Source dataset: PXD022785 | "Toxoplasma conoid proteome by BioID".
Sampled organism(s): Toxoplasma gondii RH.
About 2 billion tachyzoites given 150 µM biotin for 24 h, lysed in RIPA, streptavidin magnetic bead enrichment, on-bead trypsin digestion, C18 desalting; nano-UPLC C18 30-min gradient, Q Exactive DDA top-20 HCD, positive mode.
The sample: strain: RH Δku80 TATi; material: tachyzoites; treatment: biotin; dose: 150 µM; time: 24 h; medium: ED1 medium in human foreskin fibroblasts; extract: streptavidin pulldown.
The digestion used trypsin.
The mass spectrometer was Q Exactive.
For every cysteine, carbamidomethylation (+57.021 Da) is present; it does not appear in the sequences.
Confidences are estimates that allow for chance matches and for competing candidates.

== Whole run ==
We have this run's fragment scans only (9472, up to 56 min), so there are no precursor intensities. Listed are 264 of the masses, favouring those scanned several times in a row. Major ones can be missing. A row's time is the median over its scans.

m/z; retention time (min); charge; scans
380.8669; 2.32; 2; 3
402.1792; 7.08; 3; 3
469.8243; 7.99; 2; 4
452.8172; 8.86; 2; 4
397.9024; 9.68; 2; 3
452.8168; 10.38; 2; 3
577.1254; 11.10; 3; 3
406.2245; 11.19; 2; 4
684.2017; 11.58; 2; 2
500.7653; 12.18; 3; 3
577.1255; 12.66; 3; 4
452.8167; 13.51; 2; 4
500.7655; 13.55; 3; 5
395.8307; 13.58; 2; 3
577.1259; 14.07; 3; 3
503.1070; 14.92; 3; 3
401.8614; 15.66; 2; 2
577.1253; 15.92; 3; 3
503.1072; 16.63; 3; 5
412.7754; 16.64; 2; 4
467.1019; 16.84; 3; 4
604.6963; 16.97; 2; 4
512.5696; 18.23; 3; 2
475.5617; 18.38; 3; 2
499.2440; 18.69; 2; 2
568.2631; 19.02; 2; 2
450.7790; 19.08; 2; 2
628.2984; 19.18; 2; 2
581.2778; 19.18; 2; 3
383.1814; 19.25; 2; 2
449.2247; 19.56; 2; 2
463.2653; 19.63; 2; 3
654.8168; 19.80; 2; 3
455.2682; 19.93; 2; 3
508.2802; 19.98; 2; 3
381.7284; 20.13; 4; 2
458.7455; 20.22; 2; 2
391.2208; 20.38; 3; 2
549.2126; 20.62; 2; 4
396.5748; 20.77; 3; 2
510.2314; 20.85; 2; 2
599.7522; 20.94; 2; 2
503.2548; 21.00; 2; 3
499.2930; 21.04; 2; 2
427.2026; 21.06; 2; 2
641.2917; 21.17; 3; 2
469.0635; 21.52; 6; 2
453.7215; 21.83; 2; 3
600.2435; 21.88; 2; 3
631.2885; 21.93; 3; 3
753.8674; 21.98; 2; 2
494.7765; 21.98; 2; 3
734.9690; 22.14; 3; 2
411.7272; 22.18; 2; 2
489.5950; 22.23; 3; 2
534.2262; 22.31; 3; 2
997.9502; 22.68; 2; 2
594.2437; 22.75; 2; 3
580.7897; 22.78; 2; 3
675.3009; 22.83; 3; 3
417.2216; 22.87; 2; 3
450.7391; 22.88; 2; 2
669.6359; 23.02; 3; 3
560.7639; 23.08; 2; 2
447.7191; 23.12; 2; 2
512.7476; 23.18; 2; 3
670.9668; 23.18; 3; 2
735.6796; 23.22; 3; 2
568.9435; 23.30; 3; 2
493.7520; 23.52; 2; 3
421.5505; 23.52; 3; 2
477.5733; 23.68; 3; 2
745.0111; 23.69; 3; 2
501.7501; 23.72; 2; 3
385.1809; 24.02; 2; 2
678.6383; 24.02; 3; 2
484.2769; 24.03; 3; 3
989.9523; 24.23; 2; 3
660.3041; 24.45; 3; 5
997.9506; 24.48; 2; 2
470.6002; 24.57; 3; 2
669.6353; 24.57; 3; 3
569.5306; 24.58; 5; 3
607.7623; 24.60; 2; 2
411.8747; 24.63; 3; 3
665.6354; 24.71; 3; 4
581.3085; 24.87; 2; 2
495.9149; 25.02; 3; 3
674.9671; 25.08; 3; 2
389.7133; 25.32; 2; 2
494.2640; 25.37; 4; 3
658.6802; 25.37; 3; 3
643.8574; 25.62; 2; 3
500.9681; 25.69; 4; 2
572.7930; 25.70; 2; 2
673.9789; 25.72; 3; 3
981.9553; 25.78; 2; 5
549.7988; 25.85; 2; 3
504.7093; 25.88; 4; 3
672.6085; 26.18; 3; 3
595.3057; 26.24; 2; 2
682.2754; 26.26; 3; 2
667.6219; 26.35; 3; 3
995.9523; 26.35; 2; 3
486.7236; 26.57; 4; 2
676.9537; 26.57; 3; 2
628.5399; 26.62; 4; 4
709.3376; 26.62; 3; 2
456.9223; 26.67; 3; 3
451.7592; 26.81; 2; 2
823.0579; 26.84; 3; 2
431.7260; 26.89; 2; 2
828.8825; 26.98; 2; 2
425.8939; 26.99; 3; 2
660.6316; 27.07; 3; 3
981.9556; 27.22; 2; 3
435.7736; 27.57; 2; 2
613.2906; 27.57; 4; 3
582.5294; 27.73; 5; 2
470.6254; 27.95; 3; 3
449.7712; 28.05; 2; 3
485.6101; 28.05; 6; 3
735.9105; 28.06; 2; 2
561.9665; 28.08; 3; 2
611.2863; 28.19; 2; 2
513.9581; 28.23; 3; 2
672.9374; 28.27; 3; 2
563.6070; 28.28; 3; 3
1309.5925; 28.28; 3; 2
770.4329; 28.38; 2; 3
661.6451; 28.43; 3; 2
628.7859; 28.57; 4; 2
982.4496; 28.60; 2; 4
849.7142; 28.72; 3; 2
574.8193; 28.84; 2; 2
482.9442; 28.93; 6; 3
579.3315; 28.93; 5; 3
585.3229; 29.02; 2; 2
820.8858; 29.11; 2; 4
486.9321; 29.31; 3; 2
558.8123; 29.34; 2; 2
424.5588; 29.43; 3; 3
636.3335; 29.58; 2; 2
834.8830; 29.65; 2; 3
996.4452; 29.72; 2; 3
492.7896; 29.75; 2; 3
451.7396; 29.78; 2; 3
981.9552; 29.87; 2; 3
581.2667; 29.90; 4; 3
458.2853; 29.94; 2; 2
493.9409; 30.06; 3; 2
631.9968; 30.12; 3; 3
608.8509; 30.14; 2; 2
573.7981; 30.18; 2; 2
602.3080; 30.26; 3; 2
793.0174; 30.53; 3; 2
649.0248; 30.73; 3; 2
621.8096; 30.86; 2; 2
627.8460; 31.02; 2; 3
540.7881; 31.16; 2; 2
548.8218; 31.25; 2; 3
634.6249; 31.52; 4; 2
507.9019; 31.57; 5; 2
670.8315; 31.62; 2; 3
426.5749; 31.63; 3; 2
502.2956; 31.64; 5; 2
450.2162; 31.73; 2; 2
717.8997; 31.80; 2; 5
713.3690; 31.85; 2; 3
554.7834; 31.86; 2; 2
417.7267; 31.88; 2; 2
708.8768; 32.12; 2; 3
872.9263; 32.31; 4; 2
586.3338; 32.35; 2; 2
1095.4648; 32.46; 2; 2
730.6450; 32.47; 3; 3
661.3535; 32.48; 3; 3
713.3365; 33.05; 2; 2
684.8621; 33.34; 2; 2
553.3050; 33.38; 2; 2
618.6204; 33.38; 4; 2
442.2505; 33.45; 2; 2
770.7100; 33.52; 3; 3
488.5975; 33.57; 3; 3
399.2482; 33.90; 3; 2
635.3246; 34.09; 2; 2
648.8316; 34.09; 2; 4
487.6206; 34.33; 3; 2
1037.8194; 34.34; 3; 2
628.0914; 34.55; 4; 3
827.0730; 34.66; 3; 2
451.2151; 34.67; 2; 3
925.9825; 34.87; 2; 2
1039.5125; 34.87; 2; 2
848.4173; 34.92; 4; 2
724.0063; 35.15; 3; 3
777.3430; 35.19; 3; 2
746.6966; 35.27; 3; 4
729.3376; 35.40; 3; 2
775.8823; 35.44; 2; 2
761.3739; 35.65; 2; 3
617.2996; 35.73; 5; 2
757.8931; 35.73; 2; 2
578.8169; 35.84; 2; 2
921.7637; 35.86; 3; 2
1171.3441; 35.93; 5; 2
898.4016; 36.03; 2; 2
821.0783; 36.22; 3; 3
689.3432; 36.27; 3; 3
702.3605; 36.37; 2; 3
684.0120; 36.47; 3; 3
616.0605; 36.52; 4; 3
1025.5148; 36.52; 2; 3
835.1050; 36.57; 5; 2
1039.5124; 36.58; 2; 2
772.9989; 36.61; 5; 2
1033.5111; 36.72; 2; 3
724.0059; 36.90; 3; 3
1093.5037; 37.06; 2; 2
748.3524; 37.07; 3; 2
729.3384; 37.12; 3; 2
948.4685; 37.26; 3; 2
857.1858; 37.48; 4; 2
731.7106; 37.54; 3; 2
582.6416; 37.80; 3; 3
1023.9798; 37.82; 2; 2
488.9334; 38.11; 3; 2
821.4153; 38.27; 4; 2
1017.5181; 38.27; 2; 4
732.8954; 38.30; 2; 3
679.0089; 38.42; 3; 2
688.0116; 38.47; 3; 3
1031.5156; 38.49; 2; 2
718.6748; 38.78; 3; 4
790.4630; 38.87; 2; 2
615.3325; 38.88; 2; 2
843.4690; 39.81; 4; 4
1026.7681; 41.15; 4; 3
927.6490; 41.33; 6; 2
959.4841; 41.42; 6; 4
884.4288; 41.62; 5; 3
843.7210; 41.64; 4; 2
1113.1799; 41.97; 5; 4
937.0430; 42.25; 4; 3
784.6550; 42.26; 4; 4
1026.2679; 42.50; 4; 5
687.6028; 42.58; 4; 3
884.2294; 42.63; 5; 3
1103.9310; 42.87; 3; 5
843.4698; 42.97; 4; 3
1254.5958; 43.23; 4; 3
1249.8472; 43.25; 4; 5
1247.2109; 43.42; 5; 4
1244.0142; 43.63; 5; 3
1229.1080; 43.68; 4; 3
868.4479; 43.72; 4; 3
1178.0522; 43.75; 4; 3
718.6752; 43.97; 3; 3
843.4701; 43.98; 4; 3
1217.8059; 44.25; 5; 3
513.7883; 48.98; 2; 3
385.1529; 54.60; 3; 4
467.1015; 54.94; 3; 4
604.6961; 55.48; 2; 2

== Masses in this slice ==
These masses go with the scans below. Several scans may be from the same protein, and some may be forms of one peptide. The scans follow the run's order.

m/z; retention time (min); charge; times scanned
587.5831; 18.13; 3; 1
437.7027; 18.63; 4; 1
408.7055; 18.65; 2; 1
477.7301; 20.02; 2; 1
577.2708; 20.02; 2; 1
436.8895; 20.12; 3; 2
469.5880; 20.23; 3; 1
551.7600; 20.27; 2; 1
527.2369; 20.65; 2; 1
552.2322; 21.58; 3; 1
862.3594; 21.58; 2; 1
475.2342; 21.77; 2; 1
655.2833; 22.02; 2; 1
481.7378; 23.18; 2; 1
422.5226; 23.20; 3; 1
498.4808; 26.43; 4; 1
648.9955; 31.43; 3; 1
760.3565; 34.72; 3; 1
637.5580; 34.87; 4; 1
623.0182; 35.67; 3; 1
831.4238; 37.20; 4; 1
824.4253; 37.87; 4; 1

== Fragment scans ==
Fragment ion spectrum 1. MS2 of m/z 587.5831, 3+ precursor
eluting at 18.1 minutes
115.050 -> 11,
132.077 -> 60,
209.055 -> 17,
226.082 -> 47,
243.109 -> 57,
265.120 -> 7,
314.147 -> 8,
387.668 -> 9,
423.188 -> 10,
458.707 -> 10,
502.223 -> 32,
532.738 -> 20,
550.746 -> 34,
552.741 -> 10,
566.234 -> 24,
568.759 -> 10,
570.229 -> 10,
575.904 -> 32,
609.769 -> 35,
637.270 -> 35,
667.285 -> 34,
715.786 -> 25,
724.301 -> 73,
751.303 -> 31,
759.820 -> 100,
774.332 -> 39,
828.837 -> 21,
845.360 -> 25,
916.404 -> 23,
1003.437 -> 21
Assignments:
  566.234 y5
  637.270 y6
  774.332 y7
  387.668 y7²⁺
  845.360 y8
  423.188 y8²⁺
  916.404 y9
  458.707 y9²⁺
  1003.437 y10
  502.223 y10²⁺
  552.741 y11²⁺
  609.769 y12²⁺
  667.285 y13²⁺
  724.301 y14²⁺
  759.820 y15²⁺
  243.109 b2
  314.147 b3
  715.786 y14-NH3²⁺
  751.303 y15-NH3²⁺
  226.082 b2-NH3
What it could be:
1. NQANDNTSAAHASCGSR [0.99]

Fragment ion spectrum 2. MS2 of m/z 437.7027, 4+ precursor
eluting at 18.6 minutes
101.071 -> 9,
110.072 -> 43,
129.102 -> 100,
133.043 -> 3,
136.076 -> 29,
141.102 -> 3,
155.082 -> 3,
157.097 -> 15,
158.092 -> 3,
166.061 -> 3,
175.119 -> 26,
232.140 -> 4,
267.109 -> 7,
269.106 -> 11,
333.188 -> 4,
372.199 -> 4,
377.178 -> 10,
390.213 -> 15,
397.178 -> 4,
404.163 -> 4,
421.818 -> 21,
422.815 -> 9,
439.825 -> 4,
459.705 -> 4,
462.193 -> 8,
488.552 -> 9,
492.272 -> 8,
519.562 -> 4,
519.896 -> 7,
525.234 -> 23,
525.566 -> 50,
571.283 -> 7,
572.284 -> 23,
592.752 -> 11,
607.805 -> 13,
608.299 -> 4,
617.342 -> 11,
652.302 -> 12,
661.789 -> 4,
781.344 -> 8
Assignments:
  175.119 y1
  377.178 y3
  652.302 y5
  781.344 y6
  459.705 y7²⁺
  592.752 y9²⁺
  488.552 y12³⁺
  157.097 b2
  525.234 b14³⁺
  158.092 y1-NH3
  129.102 a2
  267.109 HE internal
  101.071 immonium Q
  110.072 immonium H
What it could be:
1. GVQAAHHEHEFQSDR [0.99]

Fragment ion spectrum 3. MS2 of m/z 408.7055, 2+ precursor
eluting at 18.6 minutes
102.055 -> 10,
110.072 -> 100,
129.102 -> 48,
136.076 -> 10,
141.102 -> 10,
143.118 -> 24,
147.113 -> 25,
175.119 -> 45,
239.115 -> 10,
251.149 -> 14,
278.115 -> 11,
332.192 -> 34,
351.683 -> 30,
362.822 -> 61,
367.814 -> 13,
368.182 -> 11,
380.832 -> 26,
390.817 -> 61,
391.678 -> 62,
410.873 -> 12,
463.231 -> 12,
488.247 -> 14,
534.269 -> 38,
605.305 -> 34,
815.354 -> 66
Assignments:
  147.113 y1
  332.192 y3
  463.231 y4
  534.269 y5
  605.305 y6
  351.683 y7²⁺
  129.102 y1-H2O
What it could be:
1. NPAAMGQK [0.99]

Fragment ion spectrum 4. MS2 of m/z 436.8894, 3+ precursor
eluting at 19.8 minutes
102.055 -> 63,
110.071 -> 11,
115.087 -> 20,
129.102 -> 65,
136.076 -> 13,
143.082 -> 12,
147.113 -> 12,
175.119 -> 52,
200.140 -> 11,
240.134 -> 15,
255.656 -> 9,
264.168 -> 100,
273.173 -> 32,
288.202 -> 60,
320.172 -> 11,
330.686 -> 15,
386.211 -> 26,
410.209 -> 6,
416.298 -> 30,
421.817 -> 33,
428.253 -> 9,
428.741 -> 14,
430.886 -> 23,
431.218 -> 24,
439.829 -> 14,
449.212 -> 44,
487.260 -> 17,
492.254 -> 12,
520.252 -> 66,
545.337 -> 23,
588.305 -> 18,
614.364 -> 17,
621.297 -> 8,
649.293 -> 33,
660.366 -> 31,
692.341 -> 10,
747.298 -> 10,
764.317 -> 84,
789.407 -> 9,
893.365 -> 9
Assignments:
  175.119 y1
  288.202 y2
  416.298 y3
  545.337 y4
  273.173 y4²⁺
  660.366 y5
  330.686 y5²⁺
  789.407 y6
  320.172 b2
  449.212 b3
  520.252 b4
  649.293 b5
  764.317 b6
  893.365 b7
  200.140 y3-NH3²⁺
  264.168 y4-H2O²⁺
  747.298 b6-NH3
  492.254 a4
  621.297 a5
  430.886 precursor-H2O³⁺
  431.218 precursor-NH3³⁺
  102.055 immonium E
  136.076 immonium Y
What it could be:
1. RYEAEDEKLR [0.99]

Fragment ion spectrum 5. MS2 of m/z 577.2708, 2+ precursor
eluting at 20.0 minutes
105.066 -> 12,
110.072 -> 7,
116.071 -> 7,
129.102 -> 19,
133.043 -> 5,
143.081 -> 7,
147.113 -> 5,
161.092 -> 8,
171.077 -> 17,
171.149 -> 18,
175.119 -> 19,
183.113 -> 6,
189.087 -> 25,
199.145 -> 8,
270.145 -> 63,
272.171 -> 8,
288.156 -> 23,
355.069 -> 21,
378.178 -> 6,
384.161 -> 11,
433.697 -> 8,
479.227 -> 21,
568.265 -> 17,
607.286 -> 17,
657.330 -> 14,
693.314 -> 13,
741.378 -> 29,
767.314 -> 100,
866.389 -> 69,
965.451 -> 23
Assignments:
  147.113 y1
  378.178 y3
  479.227 y4
  607.286 y5
  767.314 y6
  384.161 y6²⁺
  866.389 y7
  433.697 y7²⁺
  965.451 y8
  189.087 b2
  288.156 b3
  129.102 y1-H2O
  171.077 b2-H2O
  270.145 b3-H2O
  161.092 a2
  568.265 precursor-H2O²⁺
  171.149 VV-CO internal
  199.145 VV internal
  133.043 immonium C(cam)
What it could be:
1. STVVCQTCAK [0.99]

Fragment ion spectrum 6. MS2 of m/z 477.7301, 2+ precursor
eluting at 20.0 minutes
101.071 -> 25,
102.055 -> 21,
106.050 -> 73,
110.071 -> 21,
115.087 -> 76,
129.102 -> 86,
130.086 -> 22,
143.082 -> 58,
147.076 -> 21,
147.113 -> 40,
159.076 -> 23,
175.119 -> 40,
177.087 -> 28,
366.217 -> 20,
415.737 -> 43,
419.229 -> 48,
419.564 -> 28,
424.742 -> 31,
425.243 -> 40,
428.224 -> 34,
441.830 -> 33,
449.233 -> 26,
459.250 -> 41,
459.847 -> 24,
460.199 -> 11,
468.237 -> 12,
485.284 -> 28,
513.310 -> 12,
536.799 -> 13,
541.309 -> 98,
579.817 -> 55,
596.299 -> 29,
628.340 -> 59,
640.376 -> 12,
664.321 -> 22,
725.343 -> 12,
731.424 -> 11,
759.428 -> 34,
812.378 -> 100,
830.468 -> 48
Assignments:
  147.113 y1
  596.299 y5
  725.343 y6
  812.378 y7
  143.082 b2
  129.102 y1-H2O
  130.086 y1-NH3
  115.087 a2
  102.055 immonium E
What it could be:
1. AASENTSFK [0.98]
Likely co-fragmented peptide: GRDVIVQSQSGTGK [z=3] - b4 428.224, y5 449.233, b5 541.309, b6 640.376, y7 664.321

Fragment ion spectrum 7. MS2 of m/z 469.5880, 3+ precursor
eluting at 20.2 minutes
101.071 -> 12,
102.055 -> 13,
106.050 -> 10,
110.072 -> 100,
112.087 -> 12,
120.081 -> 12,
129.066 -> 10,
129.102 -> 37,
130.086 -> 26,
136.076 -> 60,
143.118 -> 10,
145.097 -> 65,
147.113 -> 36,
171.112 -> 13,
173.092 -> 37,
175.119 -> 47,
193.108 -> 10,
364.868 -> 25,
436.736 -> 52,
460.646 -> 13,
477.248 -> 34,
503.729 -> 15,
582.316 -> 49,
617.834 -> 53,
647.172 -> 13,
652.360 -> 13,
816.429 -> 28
Assignments:
  175.119 y1
  816.429 y7
  477.248 y8²⁺
  582.316 y10²⁺
  617.834 y11²⁺
  173.092 b2
  145.097 a2
  143.118 AV-CO internal
  171.112 AV internal
  101.071 immonium Q
  110.072 immonium H
  112.087 immonium R-NH3
What it could be:
1. TAAPIHTQNQAVR [0.90]

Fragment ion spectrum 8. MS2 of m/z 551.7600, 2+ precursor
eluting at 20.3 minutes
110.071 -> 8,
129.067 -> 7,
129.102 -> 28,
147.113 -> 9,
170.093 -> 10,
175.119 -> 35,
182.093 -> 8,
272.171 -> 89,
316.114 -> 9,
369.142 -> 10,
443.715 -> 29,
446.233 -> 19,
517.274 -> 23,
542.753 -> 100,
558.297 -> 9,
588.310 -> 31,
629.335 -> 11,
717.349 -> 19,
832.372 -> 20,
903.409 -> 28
Assignments:
  175.119 y1
  446.233 y4
  517.274 y5
  588.310 y6
  717.349 y7
  832.372 y8
  903.409 y9
  182.093 b2-H2O
  369.142 b4-NH3
  542.753 precursor-H2O²⁺
  316.114 ADE internal
What it could be:
1. QAADEAAAAER [0.99]

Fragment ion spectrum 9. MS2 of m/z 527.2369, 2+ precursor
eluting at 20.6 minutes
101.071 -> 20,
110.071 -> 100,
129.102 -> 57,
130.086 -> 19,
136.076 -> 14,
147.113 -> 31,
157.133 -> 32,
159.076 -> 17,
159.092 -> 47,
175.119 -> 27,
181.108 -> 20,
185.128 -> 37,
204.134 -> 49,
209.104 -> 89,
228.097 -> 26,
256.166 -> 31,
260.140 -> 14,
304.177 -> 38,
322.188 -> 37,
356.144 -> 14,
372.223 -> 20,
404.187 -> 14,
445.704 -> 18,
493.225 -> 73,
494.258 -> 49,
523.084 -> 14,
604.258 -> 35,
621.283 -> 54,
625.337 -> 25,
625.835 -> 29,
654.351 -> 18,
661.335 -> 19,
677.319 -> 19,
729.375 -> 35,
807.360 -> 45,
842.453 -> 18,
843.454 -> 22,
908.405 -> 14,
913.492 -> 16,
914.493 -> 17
Assignments:
  147.113 y1
  204.134 y2
  493.225 y5
  621.283 y6
  807.360 y7
  404.187 y7²⁺
  908.405 y8
  129.102 y1-H2O
  130.086 y1-NH3
  604.258 y6-NH3
  445.704 y8-H2O²⁺
  228.097 b3-H2O
  101.071 immonium Q
  159.092 immonium W
What it could be:
1. GSTWQSSDGK as its M+1 isotope [0.99]

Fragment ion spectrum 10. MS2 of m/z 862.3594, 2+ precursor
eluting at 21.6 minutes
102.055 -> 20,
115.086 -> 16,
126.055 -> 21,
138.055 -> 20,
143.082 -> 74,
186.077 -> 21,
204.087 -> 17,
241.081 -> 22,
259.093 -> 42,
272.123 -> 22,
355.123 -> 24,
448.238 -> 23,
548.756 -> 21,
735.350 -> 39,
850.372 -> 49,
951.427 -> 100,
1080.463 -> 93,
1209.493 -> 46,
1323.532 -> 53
Assignments:
  448.238 y4
  735.350 y7
  850.372 y8
  951.427 y9
  1080.463 y10
  1209.493 y11
  1323.532 y12
  143.082 b2
  272.123 b3
  115.086 a2
  241.081 EE-H2O internal
  259.093 EE internal
  102.055 immonium E
What it could be:
1. AAEENEETDATDTAEK [0.99]

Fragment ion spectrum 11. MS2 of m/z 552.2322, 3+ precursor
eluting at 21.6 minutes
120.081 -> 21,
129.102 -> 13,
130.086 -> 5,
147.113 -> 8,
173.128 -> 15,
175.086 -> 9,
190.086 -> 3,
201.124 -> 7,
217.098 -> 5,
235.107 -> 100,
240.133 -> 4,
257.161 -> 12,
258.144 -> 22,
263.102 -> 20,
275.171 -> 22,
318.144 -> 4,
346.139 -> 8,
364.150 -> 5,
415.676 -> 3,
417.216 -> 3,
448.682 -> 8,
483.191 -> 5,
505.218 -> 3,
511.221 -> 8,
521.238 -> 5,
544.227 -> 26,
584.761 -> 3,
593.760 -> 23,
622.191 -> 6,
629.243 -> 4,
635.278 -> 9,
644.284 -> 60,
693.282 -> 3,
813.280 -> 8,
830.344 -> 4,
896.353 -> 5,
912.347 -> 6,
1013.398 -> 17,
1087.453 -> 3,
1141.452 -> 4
Assignments: no assignments
What it could be: no reliable match

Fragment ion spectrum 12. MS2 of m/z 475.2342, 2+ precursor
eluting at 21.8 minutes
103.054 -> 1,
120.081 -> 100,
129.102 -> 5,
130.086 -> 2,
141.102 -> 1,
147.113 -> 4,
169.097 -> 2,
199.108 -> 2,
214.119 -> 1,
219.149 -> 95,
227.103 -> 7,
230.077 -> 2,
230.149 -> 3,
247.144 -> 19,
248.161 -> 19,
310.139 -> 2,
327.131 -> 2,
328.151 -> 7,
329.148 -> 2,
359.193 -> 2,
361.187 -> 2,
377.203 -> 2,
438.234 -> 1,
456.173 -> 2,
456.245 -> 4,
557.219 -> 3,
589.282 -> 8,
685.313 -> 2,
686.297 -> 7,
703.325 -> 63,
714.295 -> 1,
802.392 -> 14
Assignments:
  147.113 y1
  248.161 y2
  377.203 y3
  589.282 y5
  703.325 y6
  802.392 y7
  247.144 b2
  361.187 b3
  129.102 y1-H2O
  130.086 y1-NH3
  230.149 y2-H2O
  359.193 y3-H2O
  456.245 y4-H2O
  685.313 y6-H2O
  686.297 y6-NH3
  219.149 a2
  199.108 PE-CO internal
  214.119 VN internal
  227.103 PE internal
  230.077 ND internal
  310.139 PET-H2O internal
  327.131 NDP internal
  328.151 PET internal
  329.148 VND internal
  456.173 NDPE internal
  120.081 immonium F
What it could be:
1. FVNDPETK [0.99]

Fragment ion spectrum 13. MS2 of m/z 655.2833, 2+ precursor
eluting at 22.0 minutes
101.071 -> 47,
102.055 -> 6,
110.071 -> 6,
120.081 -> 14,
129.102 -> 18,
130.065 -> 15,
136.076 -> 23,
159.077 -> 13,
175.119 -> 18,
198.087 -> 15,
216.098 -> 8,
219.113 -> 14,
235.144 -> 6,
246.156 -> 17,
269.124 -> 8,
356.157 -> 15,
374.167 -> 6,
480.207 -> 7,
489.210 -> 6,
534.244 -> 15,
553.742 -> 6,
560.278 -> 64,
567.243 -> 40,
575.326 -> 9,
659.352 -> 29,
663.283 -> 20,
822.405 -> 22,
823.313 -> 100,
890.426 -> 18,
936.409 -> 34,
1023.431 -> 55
Assignments:
  175.119 y1
  534.244 y4
  663.283 y5
  823.313 y6
  936.409 y7
  1023.431 y8
  159.077 b2
  374.167 b4
  567.243 y9-H2O²⁺
  269.124 b3-H2O
  356.157 b4-H2O
  198.087 SQ-H2O internal
  216.098 SQ internal
  489.210 QSIC internal
  101.071 immonium Q
  102.055 immonium E
What it could be:
1. ASQSICENNMR [0.99]

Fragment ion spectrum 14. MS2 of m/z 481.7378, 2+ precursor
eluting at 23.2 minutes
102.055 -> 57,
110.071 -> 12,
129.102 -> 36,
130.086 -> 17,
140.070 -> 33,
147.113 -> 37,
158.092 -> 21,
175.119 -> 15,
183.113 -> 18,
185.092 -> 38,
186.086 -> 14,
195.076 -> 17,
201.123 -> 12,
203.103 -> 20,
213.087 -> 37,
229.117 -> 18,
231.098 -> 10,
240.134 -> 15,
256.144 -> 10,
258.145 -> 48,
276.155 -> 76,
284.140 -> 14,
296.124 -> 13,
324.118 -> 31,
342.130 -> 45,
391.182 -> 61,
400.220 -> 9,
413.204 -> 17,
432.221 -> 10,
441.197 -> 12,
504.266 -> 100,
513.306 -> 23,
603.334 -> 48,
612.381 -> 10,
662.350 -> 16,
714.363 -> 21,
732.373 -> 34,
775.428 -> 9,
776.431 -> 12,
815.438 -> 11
Assignments:
  147.113 y1
  276.155 y2
  391.182 y3
  504.266 y4
  603.334 y5
  732.373 y6
  231.098 b2
  129.102 y1-H2O
  130.086 y1-NH3
  258.145 y2-H2O
  714.363 y6-H2O
  213.087 b2-H2O
  342.130 b3-H2O
  441.197 b4-H2O
  102.055 a1
  203.103 a2
  201.123 EV-CO internal
  229.117 EV internal
What it could be:
1. ETEVLDEK [0.99]

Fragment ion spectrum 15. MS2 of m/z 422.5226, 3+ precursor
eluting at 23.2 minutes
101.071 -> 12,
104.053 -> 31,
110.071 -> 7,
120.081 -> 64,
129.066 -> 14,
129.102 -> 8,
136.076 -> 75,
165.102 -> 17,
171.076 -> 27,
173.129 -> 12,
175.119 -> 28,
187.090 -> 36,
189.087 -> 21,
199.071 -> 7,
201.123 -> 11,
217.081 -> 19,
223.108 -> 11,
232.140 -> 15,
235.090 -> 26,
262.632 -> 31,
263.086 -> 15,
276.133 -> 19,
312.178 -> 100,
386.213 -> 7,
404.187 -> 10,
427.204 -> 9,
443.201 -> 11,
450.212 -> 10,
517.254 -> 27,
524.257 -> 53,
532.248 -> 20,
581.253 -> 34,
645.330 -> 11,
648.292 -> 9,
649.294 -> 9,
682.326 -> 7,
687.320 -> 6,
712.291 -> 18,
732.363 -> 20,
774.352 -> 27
Assignments:
  175.119 y1
  312.178 y2
  427.204 y3
  524.257 y4
  262.632 y4²⁺
  687.320 y5
  774.352 y6
  217.081 b2
  199.071 b2-H2O
  189.087 a2
  276.133 FQ internal
  101.071 immonium Q
  110.071 immonium H
  120.081 immonium F
  136.076 immonium Y
What it could be:
1. TDFQSYPDHR [0.99]

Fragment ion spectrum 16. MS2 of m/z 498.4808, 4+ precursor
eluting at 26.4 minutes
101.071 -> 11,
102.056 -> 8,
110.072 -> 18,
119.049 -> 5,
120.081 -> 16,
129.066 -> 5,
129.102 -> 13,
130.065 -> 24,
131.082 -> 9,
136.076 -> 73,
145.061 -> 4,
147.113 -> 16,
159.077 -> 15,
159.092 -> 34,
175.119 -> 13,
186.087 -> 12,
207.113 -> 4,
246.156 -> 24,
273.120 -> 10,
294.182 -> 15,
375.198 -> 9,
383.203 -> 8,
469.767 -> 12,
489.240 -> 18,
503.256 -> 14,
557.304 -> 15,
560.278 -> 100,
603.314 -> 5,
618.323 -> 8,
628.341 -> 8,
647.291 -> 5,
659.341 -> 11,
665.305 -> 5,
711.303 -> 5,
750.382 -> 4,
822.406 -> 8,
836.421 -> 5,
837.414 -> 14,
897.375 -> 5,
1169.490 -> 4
Assignments: no assignments
What it could be: not identified

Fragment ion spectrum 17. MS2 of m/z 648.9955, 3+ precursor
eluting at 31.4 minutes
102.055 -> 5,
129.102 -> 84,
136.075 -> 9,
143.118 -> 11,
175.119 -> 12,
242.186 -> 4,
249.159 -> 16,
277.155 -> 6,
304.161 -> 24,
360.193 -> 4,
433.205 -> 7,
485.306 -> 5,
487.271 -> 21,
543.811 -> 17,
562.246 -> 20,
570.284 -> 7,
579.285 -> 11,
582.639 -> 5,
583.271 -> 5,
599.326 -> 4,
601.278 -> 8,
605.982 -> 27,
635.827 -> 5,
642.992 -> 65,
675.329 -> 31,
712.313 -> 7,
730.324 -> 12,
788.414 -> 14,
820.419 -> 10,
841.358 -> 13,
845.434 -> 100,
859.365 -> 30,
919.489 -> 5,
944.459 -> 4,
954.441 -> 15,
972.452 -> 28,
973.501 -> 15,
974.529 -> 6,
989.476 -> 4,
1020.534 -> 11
Assignments: no assignments
What it could be: not identified

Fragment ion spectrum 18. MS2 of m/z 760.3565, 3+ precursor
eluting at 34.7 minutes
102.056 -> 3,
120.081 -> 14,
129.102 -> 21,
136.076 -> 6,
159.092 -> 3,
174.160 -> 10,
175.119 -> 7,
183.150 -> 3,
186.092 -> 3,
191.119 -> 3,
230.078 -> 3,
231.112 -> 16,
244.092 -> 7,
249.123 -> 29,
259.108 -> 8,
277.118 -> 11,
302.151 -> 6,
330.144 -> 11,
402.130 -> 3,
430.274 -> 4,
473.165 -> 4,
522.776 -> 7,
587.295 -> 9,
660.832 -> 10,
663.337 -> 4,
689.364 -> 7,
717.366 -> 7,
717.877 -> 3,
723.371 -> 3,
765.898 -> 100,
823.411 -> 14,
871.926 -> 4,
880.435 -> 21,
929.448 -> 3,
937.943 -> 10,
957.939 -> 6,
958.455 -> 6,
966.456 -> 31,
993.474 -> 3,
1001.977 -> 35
Assignments:
  175.119 y1
  430.274 y4
  522.776 y9²⁺
  587.295 y10²⁺
  660.832 y11²⁺
  717.366 y12²⁺
  765.898 y13²⁺
  823.411 y14²⁺
  880.435 y15²⁺
  937.943 y16²⁺
  966.456 y17²⁺
  1001.977 y18²⁺
  277.118 b2
  871.926 y15-NH3²⁺
  957.939 y17-NH3²⁺
  259.108 b2-H2O
  330.144 b3-H2O
  102.056 a1
  249.123 a2
  230.078 DN internal
  244.092 AGD internal
  120.081 immonium F
What it could be:
1. EFAGDNDPLFEAEREEALAR [0.99]

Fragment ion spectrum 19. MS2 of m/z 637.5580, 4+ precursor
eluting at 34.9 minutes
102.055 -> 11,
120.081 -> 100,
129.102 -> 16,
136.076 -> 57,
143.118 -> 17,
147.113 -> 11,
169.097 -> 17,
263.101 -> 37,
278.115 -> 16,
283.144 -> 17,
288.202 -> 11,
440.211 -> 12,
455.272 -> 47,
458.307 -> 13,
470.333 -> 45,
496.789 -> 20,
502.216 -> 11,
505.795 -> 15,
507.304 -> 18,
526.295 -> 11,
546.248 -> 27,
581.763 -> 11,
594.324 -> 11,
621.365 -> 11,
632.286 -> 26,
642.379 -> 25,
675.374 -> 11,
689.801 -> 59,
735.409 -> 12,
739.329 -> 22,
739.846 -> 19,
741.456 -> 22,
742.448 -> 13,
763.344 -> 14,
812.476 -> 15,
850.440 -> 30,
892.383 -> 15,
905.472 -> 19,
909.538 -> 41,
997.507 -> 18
Assignments:
  147.113 y1
  763.344 y6
  892.383 y7
  546.248 y9²⁺
  581.763 y10²⁺
  632.286 y11²⁺
  689.801 y12²⁺
  739.329 y13²⁺
  594.324 b5
  129.102 y1-H2O
  502.216 y8-NH3²⁺
  675.374 b6-H2O
  905.472 b8-H2O
  102.055 a1
  120.081 immonium F
What it could be:
1. ETLHLVETFVDTAAQEGENCRK [0.90]

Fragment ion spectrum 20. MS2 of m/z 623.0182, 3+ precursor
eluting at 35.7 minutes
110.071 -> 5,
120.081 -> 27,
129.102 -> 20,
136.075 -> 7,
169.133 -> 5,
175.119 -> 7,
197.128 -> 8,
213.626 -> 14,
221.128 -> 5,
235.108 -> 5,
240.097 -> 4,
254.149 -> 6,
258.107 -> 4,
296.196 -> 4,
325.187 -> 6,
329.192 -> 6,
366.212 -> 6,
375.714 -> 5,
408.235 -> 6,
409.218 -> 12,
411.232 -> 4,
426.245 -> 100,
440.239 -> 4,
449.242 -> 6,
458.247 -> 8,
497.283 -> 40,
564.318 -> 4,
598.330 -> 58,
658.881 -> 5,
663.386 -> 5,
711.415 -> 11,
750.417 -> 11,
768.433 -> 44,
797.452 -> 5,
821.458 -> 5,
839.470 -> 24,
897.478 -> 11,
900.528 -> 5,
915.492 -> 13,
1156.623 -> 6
Assignments:
  175.119 y1
  329.192 y3
  426.245 y4
  213.626 y4²⁺
  497.283 y5
  598.330 y6
  711.415 y7
  839.470 y9
  258.107 b2
  915.492 b8
  458.247 b8²⁺
  1156.623 b11
  408.235 y4-H2O
  409.218 y4-NH3
  821.458 y9-H2O
  411.232 y9-H2O²⁺
  240.097 b2-H2O
  564.318 b5-H2O
  663.386 b6-H2O
  750.417 b7-H2O
  375.714 b7-H2O²⁺
  897.478 b8-H2O
  449.242 b8-H2O²⁺
  169.133 PV-CO internal
  197.128 PV internal
  235.108 SF internal
  296.196 PVV internal
  120.081 immonium F
What it could be:
1. EQKPVVSFIAGLTAPPGR [0.99]

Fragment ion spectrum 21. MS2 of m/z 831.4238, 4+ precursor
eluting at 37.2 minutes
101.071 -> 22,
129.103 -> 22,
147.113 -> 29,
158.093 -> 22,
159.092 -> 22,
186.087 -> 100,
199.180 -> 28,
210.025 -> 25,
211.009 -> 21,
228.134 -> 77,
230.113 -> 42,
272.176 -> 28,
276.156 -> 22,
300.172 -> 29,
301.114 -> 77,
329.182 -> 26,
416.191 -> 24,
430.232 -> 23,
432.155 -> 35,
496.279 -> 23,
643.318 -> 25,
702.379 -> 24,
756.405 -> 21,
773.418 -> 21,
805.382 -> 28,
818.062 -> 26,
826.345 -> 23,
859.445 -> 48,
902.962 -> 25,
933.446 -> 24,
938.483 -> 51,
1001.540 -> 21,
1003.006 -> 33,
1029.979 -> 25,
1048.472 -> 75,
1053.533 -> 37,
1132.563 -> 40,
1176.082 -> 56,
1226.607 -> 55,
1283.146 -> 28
Assignments: no assignments
What it could be: no confident match

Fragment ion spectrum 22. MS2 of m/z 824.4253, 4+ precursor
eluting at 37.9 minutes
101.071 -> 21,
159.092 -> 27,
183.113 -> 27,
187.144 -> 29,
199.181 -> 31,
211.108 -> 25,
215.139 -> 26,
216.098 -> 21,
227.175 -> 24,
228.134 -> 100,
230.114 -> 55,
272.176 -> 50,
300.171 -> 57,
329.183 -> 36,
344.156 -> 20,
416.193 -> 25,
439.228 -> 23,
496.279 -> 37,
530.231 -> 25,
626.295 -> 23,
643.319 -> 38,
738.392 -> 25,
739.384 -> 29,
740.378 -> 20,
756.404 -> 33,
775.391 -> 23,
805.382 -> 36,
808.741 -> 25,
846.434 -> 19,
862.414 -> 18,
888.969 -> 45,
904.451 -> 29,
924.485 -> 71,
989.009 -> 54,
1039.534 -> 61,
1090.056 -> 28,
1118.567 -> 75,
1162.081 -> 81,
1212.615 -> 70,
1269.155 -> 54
Assignments: no assignments
What it could be: none found

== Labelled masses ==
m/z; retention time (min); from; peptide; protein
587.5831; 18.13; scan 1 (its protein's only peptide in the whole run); NQANDNTSAAHASCGSR; tRNA (guanine(26)-N(2))-dimethyltransferase (V5BDB0) (rests on one peptide)
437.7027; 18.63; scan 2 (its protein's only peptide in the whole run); GVQAAHHEHEFQSDR; AMA1 (rests on one peptide)
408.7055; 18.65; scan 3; NPAAMGQK; Succinate--CoA ligase [ADP-forming] subunit alpha, mitochondrial (B9PTH6)
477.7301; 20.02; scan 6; AASENTSFK; Alanine--tRNA ligase (V4Z4M5)
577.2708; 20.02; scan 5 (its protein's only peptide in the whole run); STVVCQTCAK; RRM / zinc finger (CCCH type) domain-containing protein (B9QJ84) (rests on one peptide)
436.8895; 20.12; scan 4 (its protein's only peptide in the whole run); RYEAEDEKLR; Eukaryotic translation initiation factor 3 subunit B (B9PYW7) (rests on one peptide)
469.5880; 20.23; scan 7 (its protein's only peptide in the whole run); TAAPIHTQNQAVR; Transmembrane protein (A0A125YRL1) (rests on one peptide)
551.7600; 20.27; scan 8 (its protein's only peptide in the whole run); QAADEAAAAER; Protein kinase (Incomplete catalytic triad) (V4YRW0) (rests on one peptide)
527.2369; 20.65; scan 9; GSTWQSSDGK as its M+1 isotope; Succinate--CoA ligase [ADP-forming] subunit alpha, mitochondrial (B9PTH6)
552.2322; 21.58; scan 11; unknown; -
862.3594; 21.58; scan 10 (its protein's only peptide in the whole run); AAEENEETDATDTAEK; Nuclear cap binding protein, putative (B9QCY2) (rests on one peptide)
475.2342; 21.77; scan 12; FVNDPETK; Succinate--CoA ligase [ADP-forming] subunit alpha, mitochondrial (B9PTH6)
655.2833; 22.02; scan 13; ASQSICENNMR; Exportin, putative (B9QCZ2)
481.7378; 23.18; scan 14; ETEVLDEK; Exportin, putative (B9QCZ2)
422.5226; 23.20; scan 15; TDFQSYPDHR; Exportin, putative (B9QCZ2)
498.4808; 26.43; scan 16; unknown; -
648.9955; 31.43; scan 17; unknown; -
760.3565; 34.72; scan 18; EFAGDNDPLFEAEREEALAR; Exportin, putative (B9QCZ2)
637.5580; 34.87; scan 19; ETLHLVETFVDTAAQEGENCRK; Exportin, putative (B9QCZ2)
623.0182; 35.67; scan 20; EQKPVVSFIAGLTAPPGR; Succinate--CoA ligase [ADP-forming] subunit alpha, mitochondrial (B9PTH6)
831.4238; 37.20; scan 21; unknown; -
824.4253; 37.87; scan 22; unknown; -

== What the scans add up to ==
- Scans 3, 9, 12 and 20: 4 peptides of Succinate--CoA ligase [ADP-forming] subunit alpha, mitochondrial (BN1205_084010, B9PTH6). These scans cover residues 75-84, 232-239, 265-282 and 315-322 of its 333 residues.
- Scans 13, 14, 15, 18 and 19: 5 peptides of Exportin, putative (BN1205_002330, B9QCZ2). These scans cover residues 156-166, 668-675, 801-822, 888-897 and 1075-1094 of its 1125 residues.